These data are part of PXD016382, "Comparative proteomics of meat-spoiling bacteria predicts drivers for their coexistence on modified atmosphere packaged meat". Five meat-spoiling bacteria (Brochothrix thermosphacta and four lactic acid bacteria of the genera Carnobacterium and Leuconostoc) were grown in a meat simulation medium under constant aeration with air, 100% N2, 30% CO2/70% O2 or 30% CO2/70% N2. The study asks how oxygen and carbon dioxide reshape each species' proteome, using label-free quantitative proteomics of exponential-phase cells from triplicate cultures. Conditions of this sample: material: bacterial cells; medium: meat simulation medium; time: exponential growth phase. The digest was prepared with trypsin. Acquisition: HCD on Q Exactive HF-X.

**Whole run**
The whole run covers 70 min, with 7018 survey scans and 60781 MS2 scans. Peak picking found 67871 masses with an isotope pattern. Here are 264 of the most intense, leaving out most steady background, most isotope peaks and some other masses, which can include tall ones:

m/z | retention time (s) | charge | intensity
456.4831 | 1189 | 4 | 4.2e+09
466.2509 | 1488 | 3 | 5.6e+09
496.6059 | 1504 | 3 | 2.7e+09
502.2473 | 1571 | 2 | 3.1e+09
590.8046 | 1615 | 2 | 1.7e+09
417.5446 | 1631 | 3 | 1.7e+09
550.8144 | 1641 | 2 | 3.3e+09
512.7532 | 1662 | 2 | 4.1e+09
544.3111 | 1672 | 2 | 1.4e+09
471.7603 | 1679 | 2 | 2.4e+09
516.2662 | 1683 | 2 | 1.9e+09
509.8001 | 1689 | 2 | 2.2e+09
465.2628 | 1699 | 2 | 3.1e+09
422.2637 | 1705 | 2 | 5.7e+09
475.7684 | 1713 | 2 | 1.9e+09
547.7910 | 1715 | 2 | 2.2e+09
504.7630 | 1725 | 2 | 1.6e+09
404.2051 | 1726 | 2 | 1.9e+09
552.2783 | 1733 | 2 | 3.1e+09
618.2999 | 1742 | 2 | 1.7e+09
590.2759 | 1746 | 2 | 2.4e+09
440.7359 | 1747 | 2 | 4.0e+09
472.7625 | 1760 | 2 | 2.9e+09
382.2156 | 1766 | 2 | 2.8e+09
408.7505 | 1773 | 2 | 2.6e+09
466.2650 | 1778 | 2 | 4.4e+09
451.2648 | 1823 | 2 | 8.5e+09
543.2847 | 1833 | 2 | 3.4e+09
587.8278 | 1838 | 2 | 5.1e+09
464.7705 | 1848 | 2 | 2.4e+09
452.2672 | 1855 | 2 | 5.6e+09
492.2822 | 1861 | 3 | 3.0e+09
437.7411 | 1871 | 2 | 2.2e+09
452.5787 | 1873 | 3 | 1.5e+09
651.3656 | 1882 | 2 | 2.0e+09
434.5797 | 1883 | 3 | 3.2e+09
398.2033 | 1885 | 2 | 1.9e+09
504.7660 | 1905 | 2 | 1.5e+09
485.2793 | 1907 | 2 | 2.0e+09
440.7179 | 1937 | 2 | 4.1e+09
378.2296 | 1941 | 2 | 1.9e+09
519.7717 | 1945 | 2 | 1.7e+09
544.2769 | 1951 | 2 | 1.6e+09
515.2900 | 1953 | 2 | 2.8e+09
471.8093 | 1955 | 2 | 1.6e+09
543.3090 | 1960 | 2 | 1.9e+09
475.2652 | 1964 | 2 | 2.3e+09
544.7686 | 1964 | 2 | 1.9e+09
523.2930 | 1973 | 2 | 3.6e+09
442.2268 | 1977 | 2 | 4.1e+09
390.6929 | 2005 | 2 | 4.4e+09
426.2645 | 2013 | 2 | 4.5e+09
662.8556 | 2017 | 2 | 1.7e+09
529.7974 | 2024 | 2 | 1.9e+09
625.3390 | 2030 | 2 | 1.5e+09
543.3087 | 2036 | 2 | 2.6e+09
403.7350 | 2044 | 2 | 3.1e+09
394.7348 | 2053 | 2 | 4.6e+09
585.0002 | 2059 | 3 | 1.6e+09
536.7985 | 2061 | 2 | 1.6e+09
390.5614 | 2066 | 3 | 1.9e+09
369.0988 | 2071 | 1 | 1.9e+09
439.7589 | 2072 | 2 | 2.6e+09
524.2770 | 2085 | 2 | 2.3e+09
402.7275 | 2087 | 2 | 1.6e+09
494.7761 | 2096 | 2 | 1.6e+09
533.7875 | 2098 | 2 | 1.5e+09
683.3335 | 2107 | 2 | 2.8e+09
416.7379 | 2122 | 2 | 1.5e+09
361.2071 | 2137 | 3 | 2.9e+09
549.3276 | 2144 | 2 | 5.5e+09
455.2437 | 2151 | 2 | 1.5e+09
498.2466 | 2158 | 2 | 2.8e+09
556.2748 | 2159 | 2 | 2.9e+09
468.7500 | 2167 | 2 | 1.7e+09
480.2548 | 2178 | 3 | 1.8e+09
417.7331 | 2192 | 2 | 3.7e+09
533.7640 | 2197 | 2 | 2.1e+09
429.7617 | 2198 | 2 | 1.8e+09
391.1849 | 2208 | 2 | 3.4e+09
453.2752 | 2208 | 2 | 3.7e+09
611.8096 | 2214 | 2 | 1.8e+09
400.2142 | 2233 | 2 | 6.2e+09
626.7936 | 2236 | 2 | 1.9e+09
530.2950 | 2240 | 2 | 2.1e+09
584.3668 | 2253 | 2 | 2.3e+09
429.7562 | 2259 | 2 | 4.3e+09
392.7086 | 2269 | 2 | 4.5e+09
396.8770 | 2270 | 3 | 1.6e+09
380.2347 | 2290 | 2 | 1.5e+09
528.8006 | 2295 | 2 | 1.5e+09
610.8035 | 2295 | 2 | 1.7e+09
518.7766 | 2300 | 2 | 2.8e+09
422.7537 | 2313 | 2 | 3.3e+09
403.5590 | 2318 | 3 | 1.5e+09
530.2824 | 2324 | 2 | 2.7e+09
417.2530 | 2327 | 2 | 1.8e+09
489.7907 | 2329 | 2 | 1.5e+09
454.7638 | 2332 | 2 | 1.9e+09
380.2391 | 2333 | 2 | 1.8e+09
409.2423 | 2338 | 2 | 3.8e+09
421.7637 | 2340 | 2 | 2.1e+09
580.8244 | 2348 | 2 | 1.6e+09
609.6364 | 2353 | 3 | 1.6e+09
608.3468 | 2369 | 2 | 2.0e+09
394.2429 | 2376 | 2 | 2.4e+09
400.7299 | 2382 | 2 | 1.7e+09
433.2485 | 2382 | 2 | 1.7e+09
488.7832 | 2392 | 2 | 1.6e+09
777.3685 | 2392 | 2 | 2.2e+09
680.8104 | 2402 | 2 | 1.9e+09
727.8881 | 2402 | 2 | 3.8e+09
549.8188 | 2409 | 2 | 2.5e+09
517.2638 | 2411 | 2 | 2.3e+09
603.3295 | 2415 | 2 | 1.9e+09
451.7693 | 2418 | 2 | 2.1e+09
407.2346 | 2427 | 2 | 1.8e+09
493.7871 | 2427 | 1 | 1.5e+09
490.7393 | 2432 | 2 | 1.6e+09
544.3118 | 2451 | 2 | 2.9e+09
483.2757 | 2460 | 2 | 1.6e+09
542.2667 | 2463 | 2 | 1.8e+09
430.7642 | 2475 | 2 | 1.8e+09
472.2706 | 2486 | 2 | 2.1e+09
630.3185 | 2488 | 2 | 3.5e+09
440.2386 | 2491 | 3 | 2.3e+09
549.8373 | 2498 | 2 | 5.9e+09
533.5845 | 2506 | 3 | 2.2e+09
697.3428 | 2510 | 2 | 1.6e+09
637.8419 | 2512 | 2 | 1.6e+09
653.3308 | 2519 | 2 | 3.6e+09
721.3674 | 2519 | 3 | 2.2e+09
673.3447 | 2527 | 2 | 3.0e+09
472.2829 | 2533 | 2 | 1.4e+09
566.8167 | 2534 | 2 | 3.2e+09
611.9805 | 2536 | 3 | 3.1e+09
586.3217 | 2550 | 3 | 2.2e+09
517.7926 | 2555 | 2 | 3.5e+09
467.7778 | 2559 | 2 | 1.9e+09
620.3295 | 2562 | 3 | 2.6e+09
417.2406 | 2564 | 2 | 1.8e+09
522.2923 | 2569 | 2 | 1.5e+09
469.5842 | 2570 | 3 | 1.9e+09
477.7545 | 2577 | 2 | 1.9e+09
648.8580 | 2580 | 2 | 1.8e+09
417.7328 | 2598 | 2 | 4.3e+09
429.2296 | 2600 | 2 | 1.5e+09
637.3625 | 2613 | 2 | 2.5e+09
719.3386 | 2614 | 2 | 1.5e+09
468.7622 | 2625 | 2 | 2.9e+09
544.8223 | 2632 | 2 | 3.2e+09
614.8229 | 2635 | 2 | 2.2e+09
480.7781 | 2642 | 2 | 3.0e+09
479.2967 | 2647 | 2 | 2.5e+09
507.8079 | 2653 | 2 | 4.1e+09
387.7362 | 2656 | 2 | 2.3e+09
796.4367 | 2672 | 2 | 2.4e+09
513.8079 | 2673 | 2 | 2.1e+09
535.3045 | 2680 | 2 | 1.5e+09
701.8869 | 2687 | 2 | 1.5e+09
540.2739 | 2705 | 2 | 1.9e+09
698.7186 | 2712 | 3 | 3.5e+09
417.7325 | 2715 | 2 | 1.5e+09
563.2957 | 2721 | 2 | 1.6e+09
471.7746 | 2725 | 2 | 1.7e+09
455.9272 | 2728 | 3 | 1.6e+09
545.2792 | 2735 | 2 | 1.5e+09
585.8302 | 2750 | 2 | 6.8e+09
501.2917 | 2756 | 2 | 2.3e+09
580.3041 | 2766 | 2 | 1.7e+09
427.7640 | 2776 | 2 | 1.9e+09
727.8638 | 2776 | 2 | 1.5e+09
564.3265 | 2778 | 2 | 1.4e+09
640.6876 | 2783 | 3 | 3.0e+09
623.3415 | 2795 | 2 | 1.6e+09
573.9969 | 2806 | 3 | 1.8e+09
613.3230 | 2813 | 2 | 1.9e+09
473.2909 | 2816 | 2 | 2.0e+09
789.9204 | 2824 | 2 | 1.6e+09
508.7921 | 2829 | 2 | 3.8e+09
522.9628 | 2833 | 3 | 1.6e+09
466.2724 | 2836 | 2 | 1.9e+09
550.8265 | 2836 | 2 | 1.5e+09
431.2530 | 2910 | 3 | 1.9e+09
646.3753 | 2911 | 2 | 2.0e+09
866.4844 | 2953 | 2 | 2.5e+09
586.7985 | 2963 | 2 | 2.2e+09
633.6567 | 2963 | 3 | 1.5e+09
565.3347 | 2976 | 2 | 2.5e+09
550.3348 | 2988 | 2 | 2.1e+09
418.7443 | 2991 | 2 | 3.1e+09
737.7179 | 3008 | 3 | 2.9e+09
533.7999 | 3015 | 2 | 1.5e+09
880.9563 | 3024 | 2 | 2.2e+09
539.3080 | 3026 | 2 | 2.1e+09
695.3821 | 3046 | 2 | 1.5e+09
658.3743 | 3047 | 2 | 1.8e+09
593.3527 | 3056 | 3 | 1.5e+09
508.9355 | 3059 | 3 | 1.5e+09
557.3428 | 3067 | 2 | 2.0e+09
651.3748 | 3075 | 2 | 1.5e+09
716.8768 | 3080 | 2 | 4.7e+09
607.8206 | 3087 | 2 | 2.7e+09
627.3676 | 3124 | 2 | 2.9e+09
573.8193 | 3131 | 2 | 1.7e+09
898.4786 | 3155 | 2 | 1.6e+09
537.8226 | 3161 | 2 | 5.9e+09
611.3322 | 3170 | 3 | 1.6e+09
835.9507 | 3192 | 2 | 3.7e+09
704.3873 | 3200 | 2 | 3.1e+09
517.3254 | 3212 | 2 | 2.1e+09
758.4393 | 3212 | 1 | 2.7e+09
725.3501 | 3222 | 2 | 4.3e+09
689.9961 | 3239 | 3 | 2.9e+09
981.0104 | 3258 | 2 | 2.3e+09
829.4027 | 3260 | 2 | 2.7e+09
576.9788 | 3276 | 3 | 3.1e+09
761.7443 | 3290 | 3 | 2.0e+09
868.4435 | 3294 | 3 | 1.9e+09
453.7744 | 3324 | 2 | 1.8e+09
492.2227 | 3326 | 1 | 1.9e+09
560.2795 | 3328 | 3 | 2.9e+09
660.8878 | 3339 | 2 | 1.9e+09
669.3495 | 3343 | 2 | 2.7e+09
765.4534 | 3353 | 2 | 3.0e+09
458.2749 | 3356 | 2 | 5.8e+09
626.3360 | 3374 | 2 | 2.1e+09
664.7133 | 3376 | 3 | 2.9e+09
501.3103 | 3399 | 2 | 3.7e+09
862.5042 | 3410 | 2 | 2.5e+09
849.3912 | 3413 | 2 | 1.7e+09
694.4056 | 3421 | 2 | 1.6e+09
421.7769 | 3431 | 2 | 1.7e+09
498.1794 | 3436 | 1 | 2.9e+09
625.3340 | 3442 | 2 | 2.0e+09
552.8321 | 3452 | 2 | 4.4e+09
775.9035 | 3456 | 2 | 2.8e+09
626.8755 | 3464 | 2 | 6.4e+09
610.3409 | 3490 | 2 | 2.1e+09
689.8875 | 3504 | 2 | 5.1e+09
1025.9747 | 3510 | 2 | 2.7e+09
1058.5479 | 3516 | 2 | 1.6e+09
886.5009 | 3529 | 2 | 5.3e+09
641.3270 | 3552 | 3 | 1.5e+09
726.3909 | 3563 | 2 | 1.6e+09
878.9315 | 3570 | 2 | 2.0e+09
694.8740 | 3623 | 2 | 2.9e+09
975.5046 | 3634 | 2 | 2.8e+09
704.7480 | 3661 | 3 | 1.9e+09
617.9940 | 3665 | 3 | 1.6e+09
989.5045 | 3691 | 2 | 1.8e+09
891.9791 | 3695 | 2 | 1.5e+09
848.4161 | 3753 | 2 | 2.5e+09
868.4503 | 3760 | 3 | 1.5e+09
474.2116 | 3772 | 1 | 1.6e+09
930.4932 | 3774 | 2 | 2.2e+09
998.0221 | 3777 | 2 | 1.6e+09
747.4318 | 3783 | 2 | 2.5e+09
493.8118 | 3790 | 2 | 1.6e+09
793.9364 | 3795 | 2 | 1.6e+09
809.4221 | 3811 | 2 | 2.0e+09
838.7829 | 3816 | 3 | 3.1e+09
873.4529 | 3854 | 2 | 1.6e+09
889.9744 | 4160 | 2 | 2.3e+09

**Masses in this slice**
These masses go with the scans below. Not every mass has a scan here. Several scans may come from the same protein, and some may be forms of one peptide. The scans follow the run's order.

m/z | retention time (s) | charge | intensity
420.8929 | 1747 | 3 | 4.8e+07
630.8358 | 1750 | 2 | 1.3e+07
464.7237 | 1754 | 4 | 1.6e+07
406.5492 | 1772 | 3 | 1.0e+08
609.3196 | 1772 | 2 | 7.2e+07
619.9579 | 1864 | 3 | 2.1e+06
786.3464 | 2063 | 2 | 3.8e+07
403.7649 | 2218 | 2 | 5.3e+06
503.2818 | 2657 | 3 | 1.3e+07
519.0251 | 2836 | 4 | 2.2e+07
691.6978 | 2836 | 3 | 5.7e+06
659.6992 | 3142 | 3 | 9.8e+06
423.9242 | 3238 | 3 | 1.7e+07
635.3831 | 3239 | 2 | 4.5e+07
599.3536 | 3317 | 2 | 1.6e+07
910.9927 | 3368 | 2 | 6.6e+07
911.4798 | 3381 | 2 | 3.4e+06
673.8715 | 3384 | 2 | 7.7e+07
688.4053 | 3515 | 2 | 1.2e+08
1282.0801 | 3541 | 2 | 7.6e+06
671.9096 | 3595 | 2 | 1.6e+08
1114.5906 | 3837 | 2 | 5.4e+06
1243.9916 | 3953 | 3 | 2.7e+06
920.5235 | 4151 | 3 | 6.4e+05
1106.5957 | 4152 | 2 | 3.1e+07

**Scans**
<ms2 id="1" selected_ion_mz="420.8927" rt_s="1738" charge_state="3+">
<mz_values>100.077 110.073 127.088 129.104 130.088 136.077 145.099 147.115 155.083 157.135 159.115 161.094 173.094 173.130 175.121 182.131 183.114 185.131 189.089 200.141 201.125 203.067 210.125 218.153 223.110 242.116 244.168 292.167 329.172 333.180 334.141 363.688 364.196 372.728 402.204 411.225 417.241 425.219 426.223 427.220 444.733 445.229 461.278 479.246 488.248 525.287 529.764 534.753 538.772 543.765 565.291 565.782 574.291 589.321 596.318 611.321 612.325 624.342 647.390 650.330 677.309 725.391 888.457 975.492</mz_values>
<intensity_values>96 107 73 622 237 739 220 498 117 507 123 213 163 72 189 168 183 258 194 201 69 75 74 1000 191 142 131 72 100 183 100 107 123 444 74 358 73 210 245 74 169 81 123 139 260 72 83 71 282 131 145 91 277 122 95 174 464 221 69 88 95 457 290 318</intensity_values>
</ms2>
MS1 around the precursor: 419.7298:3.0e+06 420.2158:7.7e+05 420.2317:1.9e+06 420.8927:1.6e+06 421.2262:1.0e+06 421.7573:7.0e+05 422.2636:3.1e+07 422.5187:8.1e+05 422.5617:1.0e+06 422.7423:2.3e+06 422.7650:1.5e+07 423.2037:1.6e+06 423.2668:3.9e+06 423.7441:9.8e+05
Peptide matches: {"IATSYTYKGEK": 0.99}
Source protein: Adenylosuccinate synthetase (purA, A0AB35FY67)
Fragment assignments: y1-H2O+ at 129.104; y1-NH3+ at 130.088; immonium Y at 136.077; int(AT-CO) at 145.099; y1+ at 147.115; int(AT-H2O) at 155.083; a2+ at 157.135; int(TS-CO) at 161.094; int(AT) at 173.094; b2+ at 185.131; int(TS) at 189.089; int(YK) at 292.167; y3+ at 333.180; y7++ at 444.733; y4+ at 461.278; y8-H2O++ at 479.246; y8++ at 488.248; y9-H2O++ at 529.764; y9++ at 538.772; y10-H2O++ at 565.291; y10-NH3++ at 565.782; y10++ at 574.291; y5+ at 624.342; y6+ at 725.391; y7+ at 888.457; y8+ at 975.492

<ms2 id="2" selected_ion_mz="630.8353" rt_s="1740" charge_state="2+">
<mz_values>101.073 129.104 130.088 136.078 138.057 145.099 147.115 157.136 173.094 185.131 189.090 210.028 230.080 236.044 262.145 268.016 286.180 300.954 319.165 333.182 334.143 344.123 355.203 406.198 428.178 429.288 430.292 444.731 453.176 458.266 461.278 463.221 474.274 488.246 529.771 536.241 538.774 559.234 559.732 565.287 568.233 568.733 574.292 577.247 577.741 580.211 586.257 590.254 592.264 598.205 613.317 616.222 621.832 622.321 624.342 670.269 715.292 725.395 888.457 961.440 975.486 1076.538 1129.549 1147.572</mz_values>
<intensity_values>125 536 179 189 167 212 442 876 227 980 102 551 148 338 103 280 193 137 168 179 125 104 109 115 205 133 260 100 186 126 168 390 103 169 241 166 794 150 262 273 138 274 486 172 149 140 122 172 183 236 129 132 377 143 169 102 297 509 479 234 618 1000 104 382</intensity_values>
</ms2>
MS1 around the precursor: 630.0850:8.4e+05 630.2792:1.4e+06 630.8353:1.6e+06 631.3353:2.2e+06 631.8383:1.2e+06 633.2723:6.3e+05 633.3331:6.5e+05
Same neutral mass as scan 1, in a different charge state and at about the same time. Recurring here: that scan's y5+, y6+, y7+, y7++, y8+, y8++, y9++ and y10++.
Peptide matches: {"IATSYTYKGEK": 0.99}
Source protein: Adenylosuccinate synthetase (purA, A0AB35FY67)
Fragment assignments: y1-H2O+ at 129.104; y1-NH3+ at 130.088; immonium Y at 136.078; int(AT-CO) at 145.099; y1+ at 147.115; a2+ at 157.136; int(AT) at 173.094; b2+ at 185.131; int(TS) at 189.090; b3+ at 286.180; y3+ at 333.182; b4-H2O+ at 355.203; y7++ at 444.731; y4+ at 461.278; y8++ at 488.246; y9-H2O++ at 529.771; y9++ at 538.774; y10-H2O++ at 565.287; y10++ at 574.292; p-H2O++ at 621.832; p-NH3++ at 622.321; y5+ at 624.342; y6+ at 725.395; y7+ at 888.457; y8+ at 975.486; y9+ at 1076.538; y10+ at 1147.572

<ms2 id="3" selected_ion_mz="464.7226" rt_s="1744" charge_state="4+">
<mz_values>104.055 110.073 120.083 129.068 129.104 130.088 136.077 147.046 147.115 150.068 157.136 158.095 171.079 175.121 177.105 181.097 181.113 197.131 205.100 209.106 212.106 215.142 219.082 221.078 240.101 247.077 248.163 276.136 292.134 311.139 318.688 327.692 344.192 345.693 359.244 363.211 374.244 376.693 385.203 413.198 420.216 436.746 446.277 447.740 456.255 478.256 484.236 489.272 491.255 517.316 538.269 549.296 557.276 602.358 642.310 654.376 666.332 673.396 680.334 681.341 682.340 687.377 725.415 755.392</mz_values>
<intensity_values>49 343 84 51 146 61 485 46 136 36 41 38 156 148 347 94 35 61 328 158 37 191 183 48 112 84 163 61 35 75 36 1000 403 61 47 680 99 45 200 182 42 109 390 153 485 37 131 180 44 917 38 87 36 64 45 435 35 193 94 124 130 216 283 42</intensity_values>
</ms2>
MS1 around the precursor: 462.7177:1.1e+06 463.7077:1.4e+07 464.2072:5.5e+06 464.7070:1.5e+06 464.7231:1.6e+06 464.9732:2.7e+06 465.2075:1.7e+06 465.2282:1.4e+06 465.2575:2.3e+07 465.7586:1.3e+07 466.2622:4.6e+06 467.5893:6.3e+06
Peptide matches: {"YQGGNNAGHTIWHGDTK": 0.90}
Source protein: Adenylosuccinate synthetase (purA, A0AB35FY67)
Fragment assignments: immonium H at 110.073; y1-H2O+ at 129.104; y1-NH3+ at 130.088; immonium Y at 136.077; y1+ at 147.115; y2+ at 248.163; b2+ at 292.134; y4+ at 420.216; y13+++ at 484.236; y5+ at 557.276
Apparently also in the isolation window: GFAHASALR/2 at m/z 465.26, with y1+ at 175.121; b2+ at 205.100; b3+ at 276.136; y3+ at 359.244; b4+ at 413.198; y4+ at 446.277; y5+ at 517.316; b7+ at 642.310; y6+ at 654.376; y7+ at 725.415; b8+ at 755.392

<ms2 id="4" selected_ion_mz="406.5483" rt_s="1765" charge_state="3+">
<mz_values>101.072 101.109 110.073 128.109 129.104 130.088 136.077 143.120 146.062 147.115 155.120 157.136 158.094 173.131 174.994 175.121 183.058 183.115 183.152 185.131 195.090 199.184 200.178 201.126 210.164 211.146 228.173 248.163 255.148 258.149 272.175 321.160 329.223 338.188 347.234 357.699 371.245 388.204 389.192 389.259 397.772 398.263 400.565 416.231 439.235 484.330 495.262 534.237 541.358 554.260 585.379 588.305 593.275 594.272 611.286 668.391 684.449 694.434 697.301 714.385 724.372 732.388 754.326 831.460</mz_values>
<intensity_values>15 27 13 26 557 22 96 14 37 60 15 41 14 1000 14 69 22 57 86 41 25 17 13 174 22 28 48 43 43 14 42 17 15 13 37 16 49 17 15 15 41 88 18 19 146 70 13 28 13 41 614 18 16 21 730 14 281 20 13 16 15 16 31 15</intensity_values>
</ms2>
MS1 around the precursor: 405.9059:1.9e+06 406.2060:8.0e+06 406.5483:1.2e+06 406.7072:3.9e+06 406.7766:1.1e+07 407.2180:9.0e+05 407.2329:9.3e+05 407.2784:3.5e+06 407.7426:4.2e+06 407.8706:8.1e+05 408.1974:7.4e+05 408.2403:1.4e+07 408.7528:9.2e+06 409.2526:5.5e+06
Peptide matches: {"EVGHEYGVVTK": 0.90}
Source protein: Adenylosuccinate synthetase (purA, A0AB35FY67)
Fragment assignments: immonium K at 101.109; immonium H at 110.073; y1-H2O+ at 129.104; y1-NH3+ at 130.088; immonium Y at 136.077; y1+ at 147.115; a2+ at 201.126; y2+ at 248.163; a3+ at 258.149; y3-H2O+ at 329.223; y3+ at 347.234; y9++ at 495.262; b5-H2O+ at 534.237; b6-H2O+ at 697.301; b7-H2O+ at 754.326

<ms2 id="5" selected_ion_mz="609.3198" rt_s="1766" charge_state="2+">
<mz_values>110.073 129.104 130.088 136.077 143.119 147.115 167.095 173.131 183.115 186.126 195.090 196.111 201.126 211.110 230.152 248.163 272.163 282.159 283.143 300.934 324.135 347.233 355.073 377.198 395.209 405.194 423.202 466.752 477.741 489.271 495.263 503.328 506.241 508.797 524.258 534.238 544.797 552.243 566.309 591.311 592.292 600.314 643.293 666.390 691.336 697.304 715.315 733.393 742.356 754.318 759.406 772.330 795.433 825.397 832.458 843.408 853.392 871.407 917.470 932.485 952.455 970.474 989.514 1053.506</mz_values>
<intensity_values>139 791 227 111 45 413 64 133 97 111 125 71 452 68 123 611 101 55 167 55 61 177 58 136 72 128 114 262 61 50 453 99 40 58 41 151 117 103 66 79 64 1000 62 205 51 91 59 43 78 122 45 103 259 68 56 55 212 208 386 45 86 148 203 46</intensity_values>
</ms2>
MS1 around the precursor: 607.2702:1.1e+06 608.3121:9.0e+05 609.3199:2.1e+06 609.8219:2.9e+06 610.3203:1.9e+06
The same neutral mass as scan 4, in a different charge state and at about the same time. The peaks in common include that scan's y1+, y2+, y3+ and y9++.
Peptide matches: {"EVGHEYGVVTK": 0.99}
Source protein: Adenylosuccinate synthetase (purA, A0AB35FY67)
Fragment assignments: immonium H at 110.073; y1-H2O+ at 129.104; y1-NH3+ at 130.088; immonium Y at 136.077; y1+ at 147.115; int(GH-CO) at 167.095; int(GH) at 195.090; a2+ at 201.126; b2-H2O+ at 211.110; y2-H2O+ at 230.152; y2+ at 248.163; int(GHE) at 324.135; y3+ at 347.233; a4+ at 395.209; b4-H2O+ at 405.194; b4+ at 423.202; y8++ at 466.752; y9++ at 495.263; y5+ at 503.328; b5-H2O+ at 534.238; y10++ at 544.797; b5+ at 552.243; p-H2O++ at 600.314; y6+ at 666.390; b6-H2O+ at 697.304; b6+ at 715.315; b7-H2O+ at 754.318; b7+ at 772.330; y7+ at 795.433; a8+ at 843.408; b8-H2O+ at 853.392; b8+ at 871.407; y8+ at 932.485; b9-H2O+ at 952.455; b9+ at 970.474; y9+ at 989.514; b10-H2O+ at 1053.506

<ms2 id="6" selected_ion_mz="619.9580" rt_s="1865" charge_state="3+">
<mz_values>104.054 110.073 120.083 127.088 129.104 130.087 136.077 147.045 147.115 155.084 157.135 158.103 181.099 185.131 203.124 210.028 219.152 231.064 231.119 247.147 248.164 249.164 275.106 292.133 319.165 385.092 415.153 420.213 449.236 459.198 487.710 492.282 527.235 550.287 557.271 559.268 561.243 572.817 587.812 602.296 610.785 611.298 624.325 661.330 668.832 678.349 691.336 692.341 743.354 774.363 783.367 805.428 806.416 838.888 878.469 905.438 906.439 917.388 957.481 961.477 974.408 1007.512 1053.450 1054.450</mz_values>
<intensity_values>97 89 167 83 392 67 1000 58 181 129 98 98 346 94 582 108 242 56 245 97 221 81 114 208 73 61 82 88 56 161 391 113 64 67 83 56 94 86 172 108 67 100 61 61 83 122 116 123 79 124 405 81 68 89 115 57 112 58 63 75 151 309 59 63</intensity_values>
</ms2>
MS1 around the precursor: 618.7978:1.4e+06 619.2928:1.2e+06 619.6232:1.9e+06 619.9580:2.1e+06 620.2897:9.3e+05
Peptide matches: {"YQGGN[+0.9840]NAGHTIWHGDTK via the M+1 peak": 0.80, "YQGGNN[+0.9840]AGHTIWHGDTK via the M+1 peak": 0.10}
Source protein: Adenylosuccinate synthetase (purA, A0AB35FY67)
Fragment assignments (top candidate): immonium H at 110.073; y1-H2O+ at 129.104; y1-NH3+ at 130.087; immonium Y at 136.077; y1+ at 147.115; y2+ at 248.164; b2-NH3+ at 275.106; b2+ at 292.133; y4+ at 420.213; y5+ at 557.271; y12++ at 668.832; y6+ at 743.354; y15-H2O++ at 774.363; y15++ at 783.367; y16-NH3++ at 838.888; y8+ at 957.481

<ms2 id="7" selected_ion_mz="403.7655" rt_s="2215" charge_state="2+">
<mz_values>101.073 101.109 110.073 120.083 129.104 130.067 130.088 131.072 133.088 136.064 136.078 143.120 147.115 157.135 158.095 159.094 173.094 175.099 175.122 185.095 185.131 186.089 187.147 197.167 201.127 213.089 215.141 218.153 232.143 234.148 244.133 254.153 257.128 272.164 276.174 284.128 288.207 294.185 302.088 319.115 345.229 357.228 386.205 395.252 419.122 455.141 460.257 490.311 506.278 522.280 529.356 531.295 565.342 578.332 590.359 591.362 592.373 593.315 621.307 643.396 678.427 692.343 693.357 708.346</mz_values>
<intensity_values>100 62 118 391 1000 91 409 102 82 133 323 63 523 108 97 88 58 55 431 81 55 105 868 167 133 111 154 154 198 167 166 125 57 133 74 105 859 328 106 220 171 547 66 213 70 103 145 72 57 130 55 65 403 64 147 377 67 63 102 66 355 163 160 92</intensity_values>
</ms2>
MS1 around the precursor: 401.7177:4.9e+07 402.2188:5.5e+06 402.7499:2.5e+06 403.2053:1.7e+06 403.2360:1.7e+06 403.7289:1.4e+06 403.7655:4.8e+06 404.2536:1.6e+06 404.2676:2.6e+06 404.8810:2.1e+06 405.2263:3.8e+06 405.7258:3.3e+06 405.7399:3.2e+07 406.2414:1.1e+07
Peptide matches: {"KIGTLFK": 0.85}
Source protein: Glutamate 5-kinase (proB, A0AB35FXP3)
Fragment assignments: a1+ at 101.109; immonium F at 120.083; y1-NH3+ at 130.088; y1+ at 147.115; y2+ at 294.185; p-NH3++ at 395.252; y4-H2O+ at 490.311; y5+ at 565.342; y6+ at 678.427

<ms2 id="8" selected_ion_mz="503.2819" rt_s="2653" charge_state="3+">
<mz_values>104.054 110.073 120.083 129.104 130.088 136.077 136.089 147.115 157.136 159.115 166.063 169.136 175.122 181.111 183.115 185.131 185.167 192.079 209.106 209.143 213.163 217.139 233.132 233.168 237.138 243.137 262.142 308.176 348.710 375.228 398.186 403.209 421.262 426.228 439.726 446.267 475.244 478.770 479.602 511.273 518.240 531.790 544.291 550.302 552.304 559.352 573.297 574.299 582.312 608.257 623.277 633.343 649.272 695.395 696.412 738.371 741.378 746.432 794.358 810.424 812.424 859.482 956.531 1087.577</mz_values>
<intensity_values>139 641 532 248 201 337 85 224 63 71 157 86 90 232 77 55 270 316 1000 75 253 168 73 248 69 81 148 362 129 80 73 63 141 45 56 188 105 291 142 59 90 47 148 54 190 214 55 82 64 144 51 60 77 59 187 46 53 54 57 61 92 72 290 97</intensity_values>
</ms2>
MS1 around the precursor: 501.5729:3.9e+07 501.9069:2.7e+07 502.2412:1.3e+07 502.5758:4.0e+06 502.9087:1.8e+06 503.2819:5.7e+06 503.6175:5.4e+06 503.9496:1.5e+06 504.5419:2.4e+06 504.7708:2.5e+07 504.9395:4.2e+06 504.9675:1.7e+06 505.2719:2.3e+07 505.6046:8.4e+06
Peptide matches: {"AHVIMPYHIALDK": 0.99}
Source protein: Adenylosuccinate synthetase (purA, A0AB35FY67)
Fragment assignments: immonium M at 104.054; immonium H at 110.073; y1-H2O+ at 129.104; y1-NH3+ at 130.088; immonium Y at 136.077; y1+ at 147.115; int(IA-CO) at 157.136; a2+ at 181.111; int(IA) at 185.131; int(VI-CO) at 185.167; b2+ at 209.106; int(HV-CO) at 209.143; int(VI) at 213.163; int(HV) at 237.138; y2+ at 262.142; b3+ at 308.176; y6++ at 348.710; y3+ at 375.228; int(PYH) at 398.186; b4+ at 421.262; y4+ at 446.267; b8++ at 475.244; y8++ at 478.770; y12+++ at 479.602; int(PYHI) at 511.273; b9++ at 531.790; y9++ at 544.291; b5+ at 552.304; y5+ at 559.352; int(PYHIA) at 582.312; int(PYHIAL) at 695.395; y6+ at 696.412; b7+ at 812.424; y7+ at 859.482; y8+ at 956.531; y9+ at 1087.577
Apparently also in the isolation window: IPDHVAIIMDGNGR/3 at m/z 503.27, with y1+ at 175.122; y4+ at 403.209; y5+ at 518.240; b6+ at 633.343; b7+ at 746.432

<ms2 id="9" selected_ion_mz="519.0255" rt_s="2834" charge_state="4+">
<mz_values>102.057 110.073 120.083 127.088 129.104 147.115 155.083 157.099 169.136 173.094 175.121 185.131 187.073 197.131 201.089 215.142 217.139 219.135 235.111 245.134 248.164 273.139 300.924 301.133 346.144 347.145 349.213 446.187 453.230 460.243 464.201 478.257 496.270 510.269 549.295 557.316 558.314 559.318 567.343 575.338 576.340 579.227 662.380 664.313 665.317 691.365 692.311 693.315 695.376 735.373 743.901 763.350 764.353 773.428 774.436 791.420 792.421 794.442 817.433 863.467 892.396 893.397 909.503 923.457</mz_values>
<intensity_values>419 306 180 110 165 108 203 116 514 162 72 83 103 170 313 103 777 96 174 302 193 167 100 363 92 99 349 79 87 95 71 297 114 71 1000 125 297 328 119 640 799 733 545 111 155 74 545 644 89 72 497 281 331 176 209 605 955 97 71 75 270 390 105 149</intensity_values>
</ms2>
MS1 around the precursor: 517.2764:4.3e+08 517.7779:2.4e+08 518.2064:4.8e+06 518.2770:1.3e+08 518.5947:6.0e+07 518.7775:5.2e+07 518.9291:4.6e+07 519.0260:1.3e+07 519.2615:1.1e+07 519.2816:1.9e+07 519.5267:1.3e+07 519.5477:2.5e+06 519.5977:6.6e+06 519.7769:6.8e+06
Peptide matches: {"VGEGPFPTELHDNIAAHIR": 0.90}
Source protein: Adenylosuccinate synthetase (purA, A0AB35FY67)
Fragment assignments: immonium E at 102.057; immonium H at 110.073; immonium F at 120.083; a2+ at 129.104; b2+ at 157.099; y1+ at 175.121; y13+++ at 496.270; y5+ at 567.343; y12++ at 695.376; y13++ at 743.901; y14++ at 817.433; y8+ at 909.503

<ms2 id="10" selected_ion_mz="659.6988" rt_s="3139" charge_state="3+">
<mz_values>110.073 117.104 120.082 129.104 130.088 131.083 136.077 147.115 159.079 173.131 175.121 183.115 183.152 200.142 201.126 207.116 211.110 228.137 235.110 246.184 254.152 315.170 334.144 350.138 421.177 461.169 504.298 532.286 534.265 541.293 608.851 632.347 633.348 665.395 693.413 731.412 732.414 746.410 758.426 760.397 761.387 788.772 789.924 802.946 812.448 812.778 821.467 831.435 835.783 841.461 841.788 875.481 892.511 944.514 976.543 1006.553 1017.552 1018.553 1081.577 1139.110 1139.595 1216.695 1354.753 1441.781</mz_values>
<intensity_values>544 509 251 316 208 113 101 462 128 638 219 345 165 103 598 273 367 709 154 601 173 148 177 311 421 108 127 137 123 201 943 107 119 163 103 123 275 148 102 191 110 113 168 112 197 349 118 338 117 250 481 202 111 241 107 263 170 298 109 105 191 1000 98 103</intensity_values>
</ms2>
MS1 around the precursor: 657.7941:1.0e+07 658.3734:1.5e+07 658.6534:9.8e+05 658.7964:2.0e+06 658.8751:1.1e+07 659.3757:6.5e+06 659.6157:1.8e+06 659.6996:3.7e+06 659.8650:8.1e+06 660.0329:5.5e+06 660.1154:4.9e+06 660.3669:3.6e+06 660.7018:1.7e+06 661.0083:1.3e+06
Peptide matches: {"VQSFDALPINAQNYLKR": 0.99}
Source protein: Adenylosuccinate synthetase (purA, A0AB35FY67)
Fragment assignments: immonium F at 120.082; immonium Y at 136.077; y1+ at 175.121; a2+ at 200.142; b2-NH3+ at 211.110; b2+ at 228.137; b3+ at 315.170; int(FDA) at 334.144; int(SFD) at 350.138; int(SFDA) at 421.177; y10++ at 608.851; y11++ at 665.395; y5+ at 693.413; y13++ at 758.426; b7+ at 761.387; y6+ at 821.467; y15++ at 875.481; y7+ at 892.511; y8+ at 1006.553; b11-NH3+ at 1139.595; y10+ at 1216.695

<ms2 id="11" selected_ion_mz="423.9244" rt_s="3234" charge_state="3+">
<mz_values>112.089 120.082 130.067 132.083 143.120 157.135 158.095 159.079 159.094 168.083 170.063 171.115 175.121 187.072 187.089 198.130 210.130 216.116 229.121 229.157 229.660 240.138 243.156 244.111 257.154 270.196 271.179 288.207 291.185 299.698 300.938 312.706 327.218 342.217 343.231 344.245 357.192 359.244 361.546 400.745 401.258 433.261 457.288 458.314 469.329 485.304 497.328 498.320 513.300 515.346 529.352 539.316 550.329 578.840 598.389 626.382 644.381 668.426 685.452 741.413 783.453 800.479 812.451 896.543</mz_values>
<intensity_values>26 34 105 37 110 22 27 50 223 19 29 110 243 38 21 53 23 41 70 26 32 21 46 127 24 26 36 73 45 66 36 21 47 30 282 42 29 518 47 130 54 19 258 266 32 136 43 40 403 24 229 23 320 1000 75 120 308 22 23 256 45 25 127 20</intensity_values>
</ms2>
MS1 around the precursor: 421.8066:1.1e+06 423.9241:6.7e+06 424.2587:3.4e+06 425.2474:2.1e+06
Peptide matches: {"RIGWLDAVALR": 0.99}
Source protein: Adenylosuccinate synthetase (purA, A0AB35FY67)
Fragment assignments: immonium R-NH3 at 112.089; int(IG-CO) at 143.120; y1-NH3+ at 158.095; int(DA-CO) at 159.079; immonium W at 159.094; int(IG) at 171.115; y1+ at 175.121; int(DA) at 187.072; int(GW-CO) at 216.116; int(LD) at 229.121; y4++ at 229.660; int(GW) at 244.111; b4++ at 257.154; b2+ at 270.196; y2-NH3+ at 271.179; y2+ at 288.207; b3+ at 327.218; y3-NH3+ at 342.217; y3+ at 359.244; y4+ at 458.314; a4+ at 485.304; b4+ at 513.300; y5+ at 529.352; b10-H2O++ at 539.316; a5+ at 598.389; b5+ at 626.382; y6+ at 644.381; b6+ at 741.413; b7+ at 812.451

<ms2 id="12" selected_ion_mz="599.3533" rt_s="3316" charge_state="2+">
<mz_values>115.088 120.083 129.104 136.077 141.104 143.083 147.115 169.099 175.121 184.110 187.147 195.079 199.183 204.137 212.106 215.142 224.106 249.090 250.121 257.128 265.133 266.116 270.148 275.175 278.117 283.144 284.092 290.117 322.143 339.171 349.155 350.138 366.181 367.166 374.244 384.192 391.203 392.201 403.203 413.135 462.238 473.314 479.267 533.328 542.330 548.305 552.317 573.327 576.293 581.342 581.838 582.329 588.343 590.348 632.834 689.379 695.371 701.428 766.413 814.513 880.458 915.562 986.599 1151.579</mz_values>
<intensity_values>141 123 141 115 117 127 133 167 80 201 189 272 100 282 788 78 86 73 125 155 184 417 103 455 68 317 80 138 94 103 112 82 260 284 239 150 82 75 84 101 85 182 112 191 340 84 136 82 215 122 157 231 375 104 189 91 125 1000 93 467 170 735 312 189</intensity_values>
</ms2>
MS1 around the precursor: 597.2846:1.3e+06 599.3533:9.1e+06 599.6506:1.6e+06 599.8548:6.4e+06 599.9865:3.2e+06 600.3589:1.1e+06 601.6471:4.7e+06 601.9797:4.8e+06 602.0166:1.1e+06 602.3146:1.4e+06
Peptide matches: {"NPATILDVVAGK": 0.99}
Source protein: Glutamate 5-kinase (proB, A0AB35FXP3)
Fragment assignments: y1-H2O+ at 129.104; int(PA-CO) at 141.104; y1+ at 147.115; int(PA) at 169.099; a2+ at 184.110; int(TI-CO) at 187.147; b2-NH3+ at 195.079; y2+ at 204.137; b2+ at 212.106; int(TI) at 215.142; b3-H2O+ at 265.133; b3-NH3+ at 266.116; int(PAT) at 270.148; y3+ at 275.175; b3+ at 283.144; b4-H2O+ at 366.181; b4-NH3+ at 367.166; y4+ at 374.244; b4+ at 384.192; y5+ at 473.314; b5-H2O+ at 479.267; y11-H2O++ at 533.328; y11++ at 542.330; y6+ at 588.343; p-H2O++ at 590.348; y7+ at 701.428; y8+ at 814.513; y9+ at 915.562; y10+ at 986.599

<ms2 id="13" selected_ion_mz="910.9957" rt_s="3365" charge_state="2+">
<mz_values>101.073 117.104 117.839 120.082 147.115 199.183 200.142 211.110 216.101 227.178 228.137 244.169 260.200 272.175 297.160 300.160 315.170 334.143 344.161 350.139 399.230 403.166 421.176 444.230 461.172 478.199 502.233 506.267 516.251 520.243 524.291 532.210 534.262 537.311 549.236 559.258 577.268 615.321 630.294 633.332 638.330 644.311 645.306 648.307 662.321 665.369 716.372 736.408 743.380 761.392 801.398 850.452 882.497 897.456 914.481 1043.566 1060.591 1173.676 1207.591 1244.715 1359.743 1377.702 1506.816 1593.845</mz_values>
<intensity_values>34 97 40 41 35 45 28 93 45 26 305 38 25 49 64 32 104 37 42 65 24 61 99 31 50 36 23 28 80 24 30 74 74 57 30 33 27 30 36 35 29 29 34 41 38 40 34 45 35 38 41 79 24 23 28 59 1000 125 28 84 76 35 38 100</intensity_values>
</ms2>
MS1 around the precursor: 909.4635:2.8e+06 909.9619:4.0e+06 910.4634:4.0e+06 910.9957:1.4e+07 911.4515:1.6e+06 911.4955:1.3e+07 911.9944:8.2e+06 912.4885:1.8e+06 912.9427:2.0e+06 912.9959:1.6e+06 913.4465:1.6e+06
Compared with scan 10, this peptide measures about 156.10 Da lighter. Recurring here: that scan's b2+, b3+ and b7+. Shifted by that mass: that scan's y5+ to 537.311 (y4+ here), y6+ to 665.369 (y5+ here), y7+ to 736.408 (y6+ here), y8+ to 850.452 (y7+ here), y10+ to 1060.591 (y9+ here).
Peptide matches: {"VQSFDALPINAQNYLK": 0.99}
Source protein: Adenylosuccinate synthetase (purA, A0AB35FY67)
Fragment assignments: immonium Q at 101.073; immonium F at 120.082; y1+ at 147.115; a2+ at 200.142; b2-NH3+ at 211.110; int(QS) at 216.101; b2+ at 228.137; y2+ at 260.200; b3-H2O+ at 297.160; int(DAL) at 300.160; b3+ at 315.170; int(FDA) at 334.143; int(SFD) at 350.139; int(SFDA) at 421.176; b4-H2O+ at 444.230; int(QSFD) at 478.199; int(PINAQ) at 524.291; y4+ at 537.311; b5-H2O+ at 559.258; b5+ at 577.268; b6-H2O+ at 630.294; int(PINAQN) at 638.330; b6+ at 648.307; y5+ at 665.369; y6+ at 736.408; b7-H2O+ at 743.380; b7+ at 761.392; y7+ at 850.452; y9-NH3+ at 1043.566; y9+ at 1060.591; y10+ at 1173.676; y11+ at 1244.715; y12+ at 1359.743; y13+ at 1506.816; y14+ at 1593.845

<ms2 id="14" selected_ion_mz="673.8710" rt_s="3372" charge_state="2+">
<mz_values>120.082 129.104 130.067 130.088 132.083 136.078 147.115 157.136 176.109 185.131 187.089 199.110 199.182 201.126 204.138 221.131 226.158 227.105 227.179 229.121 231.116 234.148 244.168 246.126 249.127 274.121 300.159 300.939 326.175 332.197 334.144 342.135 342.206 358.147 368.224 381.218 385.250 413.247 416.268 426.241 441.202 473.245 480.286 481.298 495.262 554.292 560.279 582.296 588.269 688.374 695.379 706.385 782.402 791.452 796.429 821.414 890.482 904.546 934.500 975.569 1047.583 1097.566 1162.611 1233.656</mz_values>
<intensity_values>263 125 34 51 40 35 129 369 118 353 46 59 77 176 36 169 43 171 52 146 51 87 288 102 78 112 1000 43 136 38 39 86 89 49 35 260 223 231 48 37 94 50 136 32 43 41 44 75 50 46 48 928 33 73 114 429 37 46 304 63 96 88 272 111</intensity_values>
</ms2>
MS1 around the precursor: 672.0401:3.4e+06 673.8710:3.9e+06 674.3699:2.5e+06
Peptide matches: {"IADLIDPEVFSK": 0.99}
Source protein: Adenylosuccinate synthetase (purA, A0AB35FY67)
Fragment assignments: immonium F at 120.082; y1-H2O+ at 129.104; y1-NH3+ at 130.088; y1+ at 147.115; a2+ at 157.136; b2+ at 185.131; int(PE-CO) at 199.110; int(LI-CO) at 199.182; int(DL-CO) at 201.126; int(PE) at 227.105; int(LI) at 227.179; int(DL) at 229.121; y2+ at 234.148; b3+ at 300.159; int(IDP) at 326.175; int(DPE) at 342.135; int(DLI) at 342.206; y3+ at 381.218; a4+ at 385.250; b4+ at 413.247; int(DPEV) at 441.202; int(PEVF) at 473.245; y4+ at 480.286; int(PEVFS) at 560.279; y6-H2O+ at 688.374; y6+ at 706.385; y7+ at 821.414; y8+ at 934.500; y9+ at 1047.583; y10+ at 1162.611; y11+ at 1233.656
Apparently also in the isolation window: FTSDVTLSYQGK/2 at m/z 673.34, with y2+ at 204.138; b2+ at 249.127; y3+ at 332.197; y4+ at 495.262; y5+ at 582.296; y6+ at 695.379; y7+ at 796.429; y10+ at 1097.566

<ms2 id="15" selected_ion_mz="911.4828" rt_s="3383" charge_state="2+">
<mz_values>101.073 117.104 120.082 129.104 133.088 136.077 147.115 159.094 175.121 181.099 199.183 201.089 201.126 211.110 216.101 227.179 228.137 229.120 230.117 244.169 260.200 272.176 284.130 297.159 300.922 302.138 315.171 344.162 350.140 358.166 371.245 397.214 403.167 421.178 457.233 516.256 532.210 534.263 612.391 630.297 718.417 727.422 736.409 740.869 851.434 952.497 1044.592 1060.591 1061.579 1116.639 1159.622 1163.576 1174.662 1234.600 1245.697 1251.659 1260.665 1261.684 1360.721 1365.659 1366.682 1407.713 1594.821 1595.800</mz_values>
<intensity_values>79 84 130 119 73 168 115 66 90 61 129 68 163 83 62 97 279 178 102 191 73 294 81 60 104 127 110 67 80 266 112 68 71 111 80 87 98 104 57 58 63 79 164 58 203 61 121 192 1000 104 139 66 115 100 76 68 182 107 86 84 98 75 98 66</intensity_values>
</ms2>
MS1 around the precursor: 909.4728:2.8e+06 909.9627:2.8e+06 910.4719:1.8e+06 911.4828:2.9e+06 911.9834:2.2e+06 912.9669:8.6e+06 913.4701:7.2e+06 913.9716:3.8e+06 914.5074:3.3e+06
Against scan 13, the neutral mass is about 0.97 Da heavier. The peaks in common include that scan's b2+, b3+, y1+, y2+ and y6+. Moved by the same mass: that scan's y7+ to 851.434, y9+ to 1061.579, y10+ to 1174.662, y11+ to 1245.697, y12+ to 1360.721.
Peptide matches: {"VQSFDALPIN[+0.9840]AQNYLK": 0.98}
Source protein: Adenylosuccinate synthetase (purA, A0AB35FY67)
Fragment assignments: immonium Q at 101.073; immonium F at 120.082; y1-H2O+ at 129.104; immonium Y at 136.077; y1+ at 147.115; b2-NH3+ at 211.110; b2+ at 228.137; y2+ at 260.200; b3-H2O+ at 297.159; b3+ at 315.171; int(SFD) at 350.140; int(DALP) at 397.214; int(SFDA) at 421.178; b6-H2O+ at 630.297; y6+ at 736.409; y7+ at 851.434; y9+ at 1061.579; y10+ at 1174.662; y11+ at 1245.697; y12+ at 1360.721; y14+ at 1594.821

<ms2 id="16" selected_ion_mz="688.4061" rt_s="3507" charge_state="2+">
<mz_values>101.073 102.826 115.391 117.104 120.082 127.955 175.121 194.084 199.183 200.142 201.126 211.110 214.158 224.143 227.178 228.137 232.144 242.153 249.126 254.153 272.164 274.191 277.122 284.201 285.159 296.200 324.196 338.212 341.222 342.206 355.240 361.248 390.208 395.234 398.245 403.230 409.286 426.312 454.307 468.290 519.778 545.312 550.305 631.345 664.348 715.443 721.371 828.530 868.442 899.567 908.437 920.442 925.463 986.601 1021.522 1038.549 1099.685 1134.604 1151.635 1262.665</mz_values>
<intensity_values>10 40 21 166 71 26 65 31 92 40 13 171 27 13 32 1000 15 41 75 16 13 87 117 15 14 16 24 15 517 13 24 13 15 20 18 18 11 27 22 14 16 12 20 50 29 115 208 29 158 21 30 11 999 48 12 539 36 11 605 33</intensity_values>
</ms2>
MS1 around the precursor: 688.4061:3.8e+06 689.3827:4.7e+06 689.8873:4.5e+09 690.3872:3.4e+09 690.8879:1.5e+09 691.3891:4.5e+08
Peptide matches: {"FELSALPSGILTK": 0.90}
Source protein: Adenylosuccinate synthetase (purA, A0AB35FY67)
Fragment assignments: immonium F at 120.082; a2+ at 249.126; b2+ at 277.122; y3+ at 361.248; b3+ at 390.208; y7+ at 715.443; y8+ at 828.530; y9+ at 899.567; y10+ at 986.601; y11+ at 1099.685

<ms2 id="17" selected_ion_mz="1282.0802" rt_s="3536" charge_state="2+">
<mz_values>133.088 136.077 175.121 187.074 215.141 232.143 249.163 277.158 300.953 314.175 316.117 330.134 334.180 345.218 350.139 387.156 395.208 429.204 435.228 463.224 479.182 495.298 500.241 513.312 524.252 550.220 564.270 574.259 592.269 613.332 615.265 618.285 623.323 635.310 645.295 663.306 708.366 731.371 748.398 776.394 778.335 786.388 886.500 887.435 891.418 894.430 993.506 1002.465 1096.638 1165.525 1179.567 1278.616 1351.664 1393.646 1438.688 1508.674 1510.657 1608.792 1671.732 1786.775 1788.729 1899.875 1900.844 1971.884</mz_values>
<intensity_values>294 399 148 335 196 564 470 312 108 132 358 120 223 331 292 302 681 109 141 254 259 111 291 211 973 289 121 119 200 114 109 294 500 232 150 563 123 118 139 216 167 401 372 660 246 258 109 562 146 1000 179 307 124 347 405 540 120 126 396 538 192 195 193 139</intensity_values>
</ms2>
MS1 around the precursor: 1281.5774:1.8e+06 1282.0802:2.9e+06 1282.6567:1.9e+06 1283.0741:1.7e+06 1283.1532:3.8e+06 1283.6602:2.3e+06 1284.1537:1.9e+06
Peptide matches: {"LYGEEALDYDDIYDTYVEYGR via the M+1 peak": 0.99}
Source protein: Adenylosuccinate synthetase (purA, A0AB35FY67)
Fragment assignments: immonium Y at 136.077; y1+ at 175.121; int(GE) at 187.074; y2+ at 232.143; a2+ at 249.163; b2+ at 277.158; int(EAL) at 314.175; int(GEE) at 316.117; int(EEA) at 330.134; b3+ at 334.180; int(YGE) at 350.139; int(GEEA) at 387.156; y3+ at 395.208; int(EALD) at 429.204; a4+ at 435.228; b4+ at 463.224; int(YGEE) at 479.182; y4+ at 524.252; a5+ at 564.270; b5-H2O+ at 574.259; b5+ at 592.269; y5+ at 623.323; a6+ at 635.310; b6-H2O+ at 645.295; b6+ at 663.306; a7+ at 748.398; b7+ at 776.394; y6+ at 786.388; y7+ at 887.435; b8+ at 891.418; y8+ at 1002.465; y9+ at 1165.525; y10+ at 1278.616; y11+ at 1393.646; y12+ at 1508.674; y13+ at 1671.732; y14+ at 1786.775

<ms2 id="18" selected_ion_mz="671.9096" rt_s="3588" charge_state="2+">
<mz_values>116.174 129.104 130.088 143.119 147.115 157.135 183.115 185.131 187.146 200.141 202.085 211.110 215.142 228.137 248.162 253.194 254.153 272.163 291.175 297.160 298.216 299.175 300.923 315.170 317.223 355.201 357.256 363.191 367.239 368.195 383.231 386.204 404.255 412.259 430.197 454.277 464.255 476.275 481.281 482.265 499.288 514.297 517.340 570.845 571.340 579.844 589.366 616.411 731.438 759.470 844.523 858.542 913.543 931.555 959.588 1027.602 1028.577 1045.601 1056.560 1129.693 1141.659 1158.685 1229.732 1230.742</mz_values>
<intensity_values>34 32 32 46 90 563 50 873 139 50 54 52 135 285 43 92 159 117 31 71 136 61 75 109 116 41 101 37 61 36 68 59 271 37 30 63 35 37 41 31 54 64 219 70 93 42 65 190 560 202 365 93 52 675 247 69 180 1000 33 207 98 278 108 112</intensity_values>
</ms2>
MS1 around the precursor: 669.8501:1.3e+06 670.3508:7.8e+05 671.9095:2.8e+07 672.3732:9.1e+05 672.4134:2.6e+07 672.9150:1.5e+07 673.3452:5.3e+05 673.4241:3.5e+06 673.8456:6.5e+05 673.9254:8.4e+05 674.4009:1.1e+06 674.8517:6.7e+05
Peptide matches: {"LAINSLDVLSGLK": 0.99}
Source protein: Adenylosuccinate synthetase (purA, A0AB35FY67)
Fragment assignments: y1-H2O+ at 129.104; y1-NH3+ at 130.088; y1+ at 147.115; a2+ at 157.135; b2+ at 185.131; int(IN-CO) at 200.141; int(NS) at 202.085; int(IN) at 228.137; int(INS-H2O) at 297.160; b3+ at 298.216; int(AIN) at 299.175; int(INS) at 315.170; y3+ at 317.223; y4+ at 404.255; b4+ at 412.259; int(NSLD) at 430.197; b5-H2O+ at 481.281; b5-NH3+ at 482.265; b5+ at 499.288; y10-H2O++ at 514.297; y5+ at 517.340; y11-H2O++ at 570.845; y11++ at 579.844; y6+ at 616.411; y7+ at 731.438; y8+ at 844.523; y9-H2O+ at 913.543; y9+ at 931.555; y10-NH3+ at 1028.577; y10+ at 1045.601; y11-NH3+ at 1141.659; y11+ at 1158.685; y12+ at 1229.732; y12+ M+1 at 1230.742

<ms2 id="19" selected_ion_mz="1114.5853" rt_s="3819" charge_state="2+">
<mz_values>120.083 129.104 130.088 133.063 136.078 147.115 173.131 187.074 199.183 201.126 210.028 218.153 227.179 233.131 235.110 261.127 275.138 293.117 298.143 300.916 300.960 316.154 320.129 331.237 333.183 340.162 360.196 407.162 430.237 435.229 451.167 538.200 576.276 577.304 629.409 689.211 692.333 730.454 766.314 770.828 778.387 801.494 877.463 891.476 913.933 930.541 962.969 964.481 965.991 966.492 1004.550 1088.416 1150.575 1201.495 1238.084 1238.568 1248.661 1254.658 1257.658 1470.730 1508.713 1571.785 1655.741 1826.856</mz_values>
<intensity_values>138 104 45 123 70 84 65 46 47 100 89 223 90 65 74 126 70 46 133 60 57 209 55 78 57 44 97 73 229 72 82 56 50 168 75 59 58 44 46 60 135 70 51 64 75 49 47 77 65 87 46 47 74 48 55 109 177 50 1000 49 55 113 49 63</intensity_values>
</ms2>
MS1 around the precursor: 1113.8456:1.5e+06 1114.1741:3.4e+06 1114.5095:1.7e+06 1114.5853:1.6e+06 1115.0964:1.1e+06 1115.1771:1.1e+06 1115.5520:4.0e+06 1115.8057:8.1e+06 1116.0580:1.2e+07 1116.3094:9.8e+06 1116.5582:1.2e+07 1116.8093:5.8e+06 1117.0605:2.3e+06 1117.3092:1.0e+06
Peptide matches: {"LLAPYVTDTSYLLGQLM[+15.9949]ADK": 0.90}
Source protein: Adenylosuccinate synthetase (purA, A0AB35FY67)
Fragment assignments: y1-H2O+ at 129.104; y1-NH3+ at 130.088; immonium Y at 136.078; y1+ at 147.115; a2+ at 199.183; b2+ at 227.179; y3-NH3+ at 316.154; y3+ at 333.183; int(PYV) at 360.196; y5-NH3+ at 576.276; y7+ at 778.387; y8+ at 891.476; y17++ at 965.991; y17++ M+1 at 966.492; y9+ at 1004.550; y11+ at 1254.658; y13+ at 1470.730; y14+ at 1571.785
Apparently also in the isolation window: ISDFGMDVYEEEVGLFNEDWSGKDFPDAK/3 at m/z 1113.84, with b2+ at 201.126; y2+ at 218.153; y4+ at 430.237; y5+ at 577.304; y6+ at 692.333; b7+ at 766.314; y9+ at 964.481; y10+ at 1150.575

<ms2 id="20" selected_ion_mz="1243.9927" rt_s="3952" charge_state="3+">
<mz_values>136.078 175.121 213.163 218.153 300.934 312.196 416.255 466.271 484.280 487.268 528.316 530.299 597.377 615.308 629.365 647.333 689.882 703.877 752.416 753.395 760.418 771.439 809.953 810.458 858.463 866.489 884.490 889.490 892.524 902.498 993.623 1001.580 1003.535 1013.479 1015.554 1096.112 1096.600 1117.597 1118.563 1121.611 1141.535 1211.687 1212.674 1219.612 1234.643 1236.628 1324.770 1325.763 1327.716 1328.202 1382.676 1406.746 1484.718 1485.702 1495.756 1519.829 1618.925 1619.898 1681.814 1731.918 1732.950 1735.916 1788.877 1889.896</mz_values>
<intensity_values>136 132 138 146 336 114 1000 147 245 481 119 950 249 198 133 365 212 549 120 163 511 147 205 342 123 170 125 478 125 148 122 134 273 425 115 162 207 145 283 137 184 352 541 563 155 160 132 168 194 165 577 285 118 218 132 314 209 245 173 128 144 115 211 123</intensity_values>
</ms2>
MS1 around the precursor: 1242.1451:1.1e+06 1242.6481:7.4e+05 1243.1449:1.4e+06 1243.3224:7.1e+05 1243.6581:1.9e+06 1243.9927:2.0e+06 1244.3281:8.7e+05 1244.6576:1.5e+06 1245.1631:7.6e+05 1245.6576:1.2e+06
Peptide matches: {"LAAIVTHETNADGLIVLSDIDALYTDNPYVNPTAK via the M+2 peak": 0.99}
Source protein: Glutamate 5-kinase (proB, A0AB35FXP3)
Fragment assignments: immonium Y at 136.078; int(IV) at 213.163; y2+ at 218.153; y4+ at 416.255; y5+ at 530.299; y6+ at 629.365; b13++ at 647.333; b14++ at 703.877; b15++ at 760.418; b16++ at 809.953; b16++ M+1 at 810.458; b17++ at 866.489; y8+ at 889.490; y9+ at 1003.535; b20-NH3++ at 1015.554; y10+ at 1118.563; b11+ at 1121.611; y11+ at 1219.612; b12+ at 1236.628; y12+ at 1382.676; b14+ at 1406.746; y13+ at 1495.756; b15+ at 1519.829; y15+ at 1681.814

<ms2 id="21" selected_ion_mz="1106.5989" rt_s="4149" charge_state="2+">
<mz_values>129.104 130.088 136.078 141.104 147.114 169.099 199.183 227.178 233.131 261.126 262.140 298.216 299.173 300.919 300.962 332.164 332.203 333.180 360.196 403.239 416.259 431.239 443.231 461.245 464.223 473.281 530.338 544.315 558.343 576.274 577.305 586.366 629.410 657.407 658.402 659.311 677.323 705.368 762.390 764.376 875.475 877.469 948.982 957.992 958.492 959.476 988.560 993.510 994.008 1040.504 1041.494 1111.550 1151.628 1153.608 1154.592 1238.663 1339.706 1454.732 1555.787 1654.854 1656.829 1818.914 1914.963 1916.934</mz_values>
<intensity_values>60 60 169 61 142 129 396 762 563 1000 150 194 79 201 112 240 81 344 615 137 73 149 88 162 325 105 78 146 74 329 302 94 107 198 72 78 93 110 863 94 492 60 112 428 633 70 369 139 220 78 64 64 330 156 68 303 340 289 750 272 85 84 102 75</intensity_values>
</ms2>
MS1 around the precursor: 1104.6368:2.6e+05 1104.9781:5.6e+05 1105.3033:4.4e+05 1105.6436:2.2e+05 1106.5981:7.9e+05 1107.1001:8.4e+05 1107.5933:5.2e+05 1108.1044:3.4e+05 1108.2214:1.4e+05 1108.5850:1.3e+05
Against scan 19, this peptide measures about 15.97 Da lighter. Shared peaks include scan 19's b2+, y1+ and y3+. Shifted by that mass, divided by the ion's charge: that scan's y9+ to 988.560, y11+ to 1238.663, y13+ to 1454.732, y14+ to 1555.787, y17++ to 957.992.
Peptide matches: {"LLAPYVTDTSYLLGQLMADK": 0.99}
Source protein: Adenylosuccinate synthetase (purA, A0AB35FY67)
Fragment assignments: y1-H2O+ at 129.104; y1-NH3+ at 130.088; immonium Y at 136.078; int(AP-CO) at 141.104; y1+ at 147.114; int(AP) at 169.099; a2+ at 199.183; b2+ at 227.178; int(PY-CO) at 233.131; int(PY) at 261.126; y2+ at 262.140; b3+ at 298.216; int(LGQ) at 299.173; int(APY) at 332.164; y3+ at 333.180; int(PYV) at 360.196; int(PYVT) at 461.245; y4+ at 464.223; int(PYVTD) at 576.274; y5+ at 577.305; a6+ at 629.410; b6+ at 657.407; int(PYVTDT) at 677.323; y6+ at 705.368; y7+ at 762.390; y8+ at 875.475; y17-H2O++ at 948.982; y17++ at 957.992; y17++ M+1 at 958.492; y9+ at 988.560; y18++ at 993.510; y18++ M+1 at 994.008; y10+ at 1151.628; y11+ at 1238.663; y12+ at 1339.706; y13+ at 1454.732; y14+ at 1555.787; y15+ at 1654.854; y17+ at 1914.963

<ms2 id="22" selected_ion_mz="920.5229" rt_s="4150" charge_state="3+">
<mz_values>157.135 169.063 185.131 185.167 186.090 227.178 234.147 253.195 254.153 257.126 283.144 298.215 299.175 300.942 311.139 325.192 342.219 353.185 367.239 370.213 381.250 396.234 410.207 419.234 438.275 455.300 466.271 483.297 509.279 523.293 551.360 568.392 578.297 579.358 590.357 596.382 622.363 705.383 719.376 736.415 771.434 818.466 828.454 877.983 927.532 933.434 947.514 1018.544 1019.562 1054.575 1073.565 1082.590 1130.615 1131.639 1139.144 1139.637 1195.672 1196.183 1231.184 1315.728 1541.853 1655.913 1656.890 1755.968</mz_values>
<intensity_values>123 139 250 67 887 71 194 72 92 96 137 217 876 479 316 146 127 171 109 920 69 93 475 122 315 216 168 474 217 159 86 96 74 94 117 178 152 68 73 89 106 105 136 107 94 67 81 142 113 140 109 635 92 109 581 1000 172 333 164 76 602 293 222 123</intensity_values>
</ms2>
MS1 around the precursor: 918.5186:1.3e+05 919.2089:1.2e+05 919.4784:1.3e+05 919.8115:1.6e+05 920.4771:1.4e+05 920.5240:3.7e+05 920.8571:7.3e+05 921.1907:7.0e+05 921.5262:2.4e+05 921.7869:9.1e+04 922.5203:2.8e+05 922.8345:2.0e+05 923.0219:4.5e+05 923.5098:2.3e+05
Peptide matches: {"GQLAILGN[-17.0265]GVVVNPEALLAEIDKVESK": 0.70}
Source protein: Adenylosuccinate synthetase (purA, A0AB35FY67), if the peptide is right
Fragment assignments: int(LA-CO) at 157.135; b2-NH3+ at 169.063; int(LA) at 185.131; b2+ at 186.090; int(IL) at 227.178; y2+ at 234.147; int(LAI) at 298.215; b3+ at 299.175; int(GN[-17.0265]GV) at 311.139; a4+ at 342.219; b4-NH3+ at 353.185; b4+ at 370.213; a5+ at 455.300; b5-NH3+ at 466.271; b5+ at 483.297; b6-NH3+ at 579.358; y5+ at 590.357; b6+ at 596.382; y6+ at 705.383; y14++ at 771.434; y7+ at 818.466; y15++ at 828.454; y16++ at 877.983; y17++ at 927.532; y8+ at 947.514; y9+ at 1018.544; y21++ at 1082.590; y22-NH3++ at 1130.615; y10+ at 1131.639; y22++ at 1139.144; y22++ M+1 at 1139.637; y23++ at 1195.672; y23++ M+1 at 1196.183; y24++ at 1231.184; y14+ at 1541.853; y15+ at 1655.913

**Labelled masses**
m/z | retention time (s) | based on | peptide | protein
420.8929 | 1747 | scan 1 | IATSYTYKGEK | purA
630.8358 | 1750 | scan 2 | IATSYTYKGEK | purA
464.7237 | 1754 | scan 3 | YQGGNNAGHTIWHGDTK | purA
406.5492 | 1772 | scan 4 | EVGHEYGVVTK | purA
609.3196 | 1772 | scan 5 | EVGHEYGVVTK | purA
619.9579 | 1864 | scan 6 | YQGGN[+0.9840]NAGHTIWHGDTK via the M+1 peak (uncertain) | purA
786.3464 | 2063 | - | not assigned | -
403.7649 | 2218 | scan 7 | KIGTLFK | proB
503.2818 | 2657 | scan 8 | AHVIMPYHIALDK | purA
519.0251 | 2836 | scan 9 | VGEGPFPTELHDNIAAHIR | purA
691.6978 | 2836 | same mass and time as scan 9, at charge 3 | VGEGPFPTELHDNIAAHIR | purA
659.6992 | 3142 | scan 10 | VQSFDALPINAQNYLKR | purA
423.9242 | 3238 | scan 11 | RIGWLDAVALR | purA
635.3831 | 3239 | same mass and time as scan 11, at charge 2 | RIGWLDAVALR | purA
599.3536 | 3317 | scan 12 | NPATILDVVAGK | proB
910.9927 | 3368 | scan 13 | VQSFDALPINAQNYLK | purA
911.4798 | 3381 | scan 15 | VQSFDALPIN[+0.9840]AQNYLK | purA
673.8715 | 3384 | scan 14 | IADLIDPEVFSK | purA
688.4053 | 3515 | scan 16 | FELSALPSGILTK | purA
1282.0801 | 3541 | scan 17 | LYGEEALDYDDIYDTYVEYGR via the M+1 peak | purA
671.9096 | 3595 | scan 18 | LAINSLDVLSGLK | purA
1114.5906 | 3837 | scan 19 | LLAPYVTDTSYLLGQLM[+15.9949]ADK | purA
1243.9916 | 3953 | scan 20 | LAAIVTHETNADGLIVLSDIDALYTDNPYVNPTAK via the M+2 peak | proB
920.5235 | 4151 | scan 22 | GQLAILGN[-17.0265]GVVVNPEALLAEIDKVESK (uncertain) | purA, if the peptide is right
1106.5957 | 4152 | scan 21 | LLAPYVTDTSYLLGQLMADK | purA

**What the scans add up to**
- Scans 1, 2, 3, 4, 5, 6, 8, 9, 10, 11, 13, 14, 15, 16, 17, 18, 19 and 21: 13 peptides of Adenylosuccinate synthetase (purA, A0AB35FY67). These scans cover residues 33-62, 102-114, 146-157, 173-213, 271-300, 304-314, 325-337, 341-351 and 382-398 of its 427 residues. Scan 22 may belong here too.
- Scans 7, 12 and 20: 3 peptides of Glutamate 5-kinase (proB, A0AB35FXP3). These scans cover residues 166-200 and 251-269 of its 271 residues.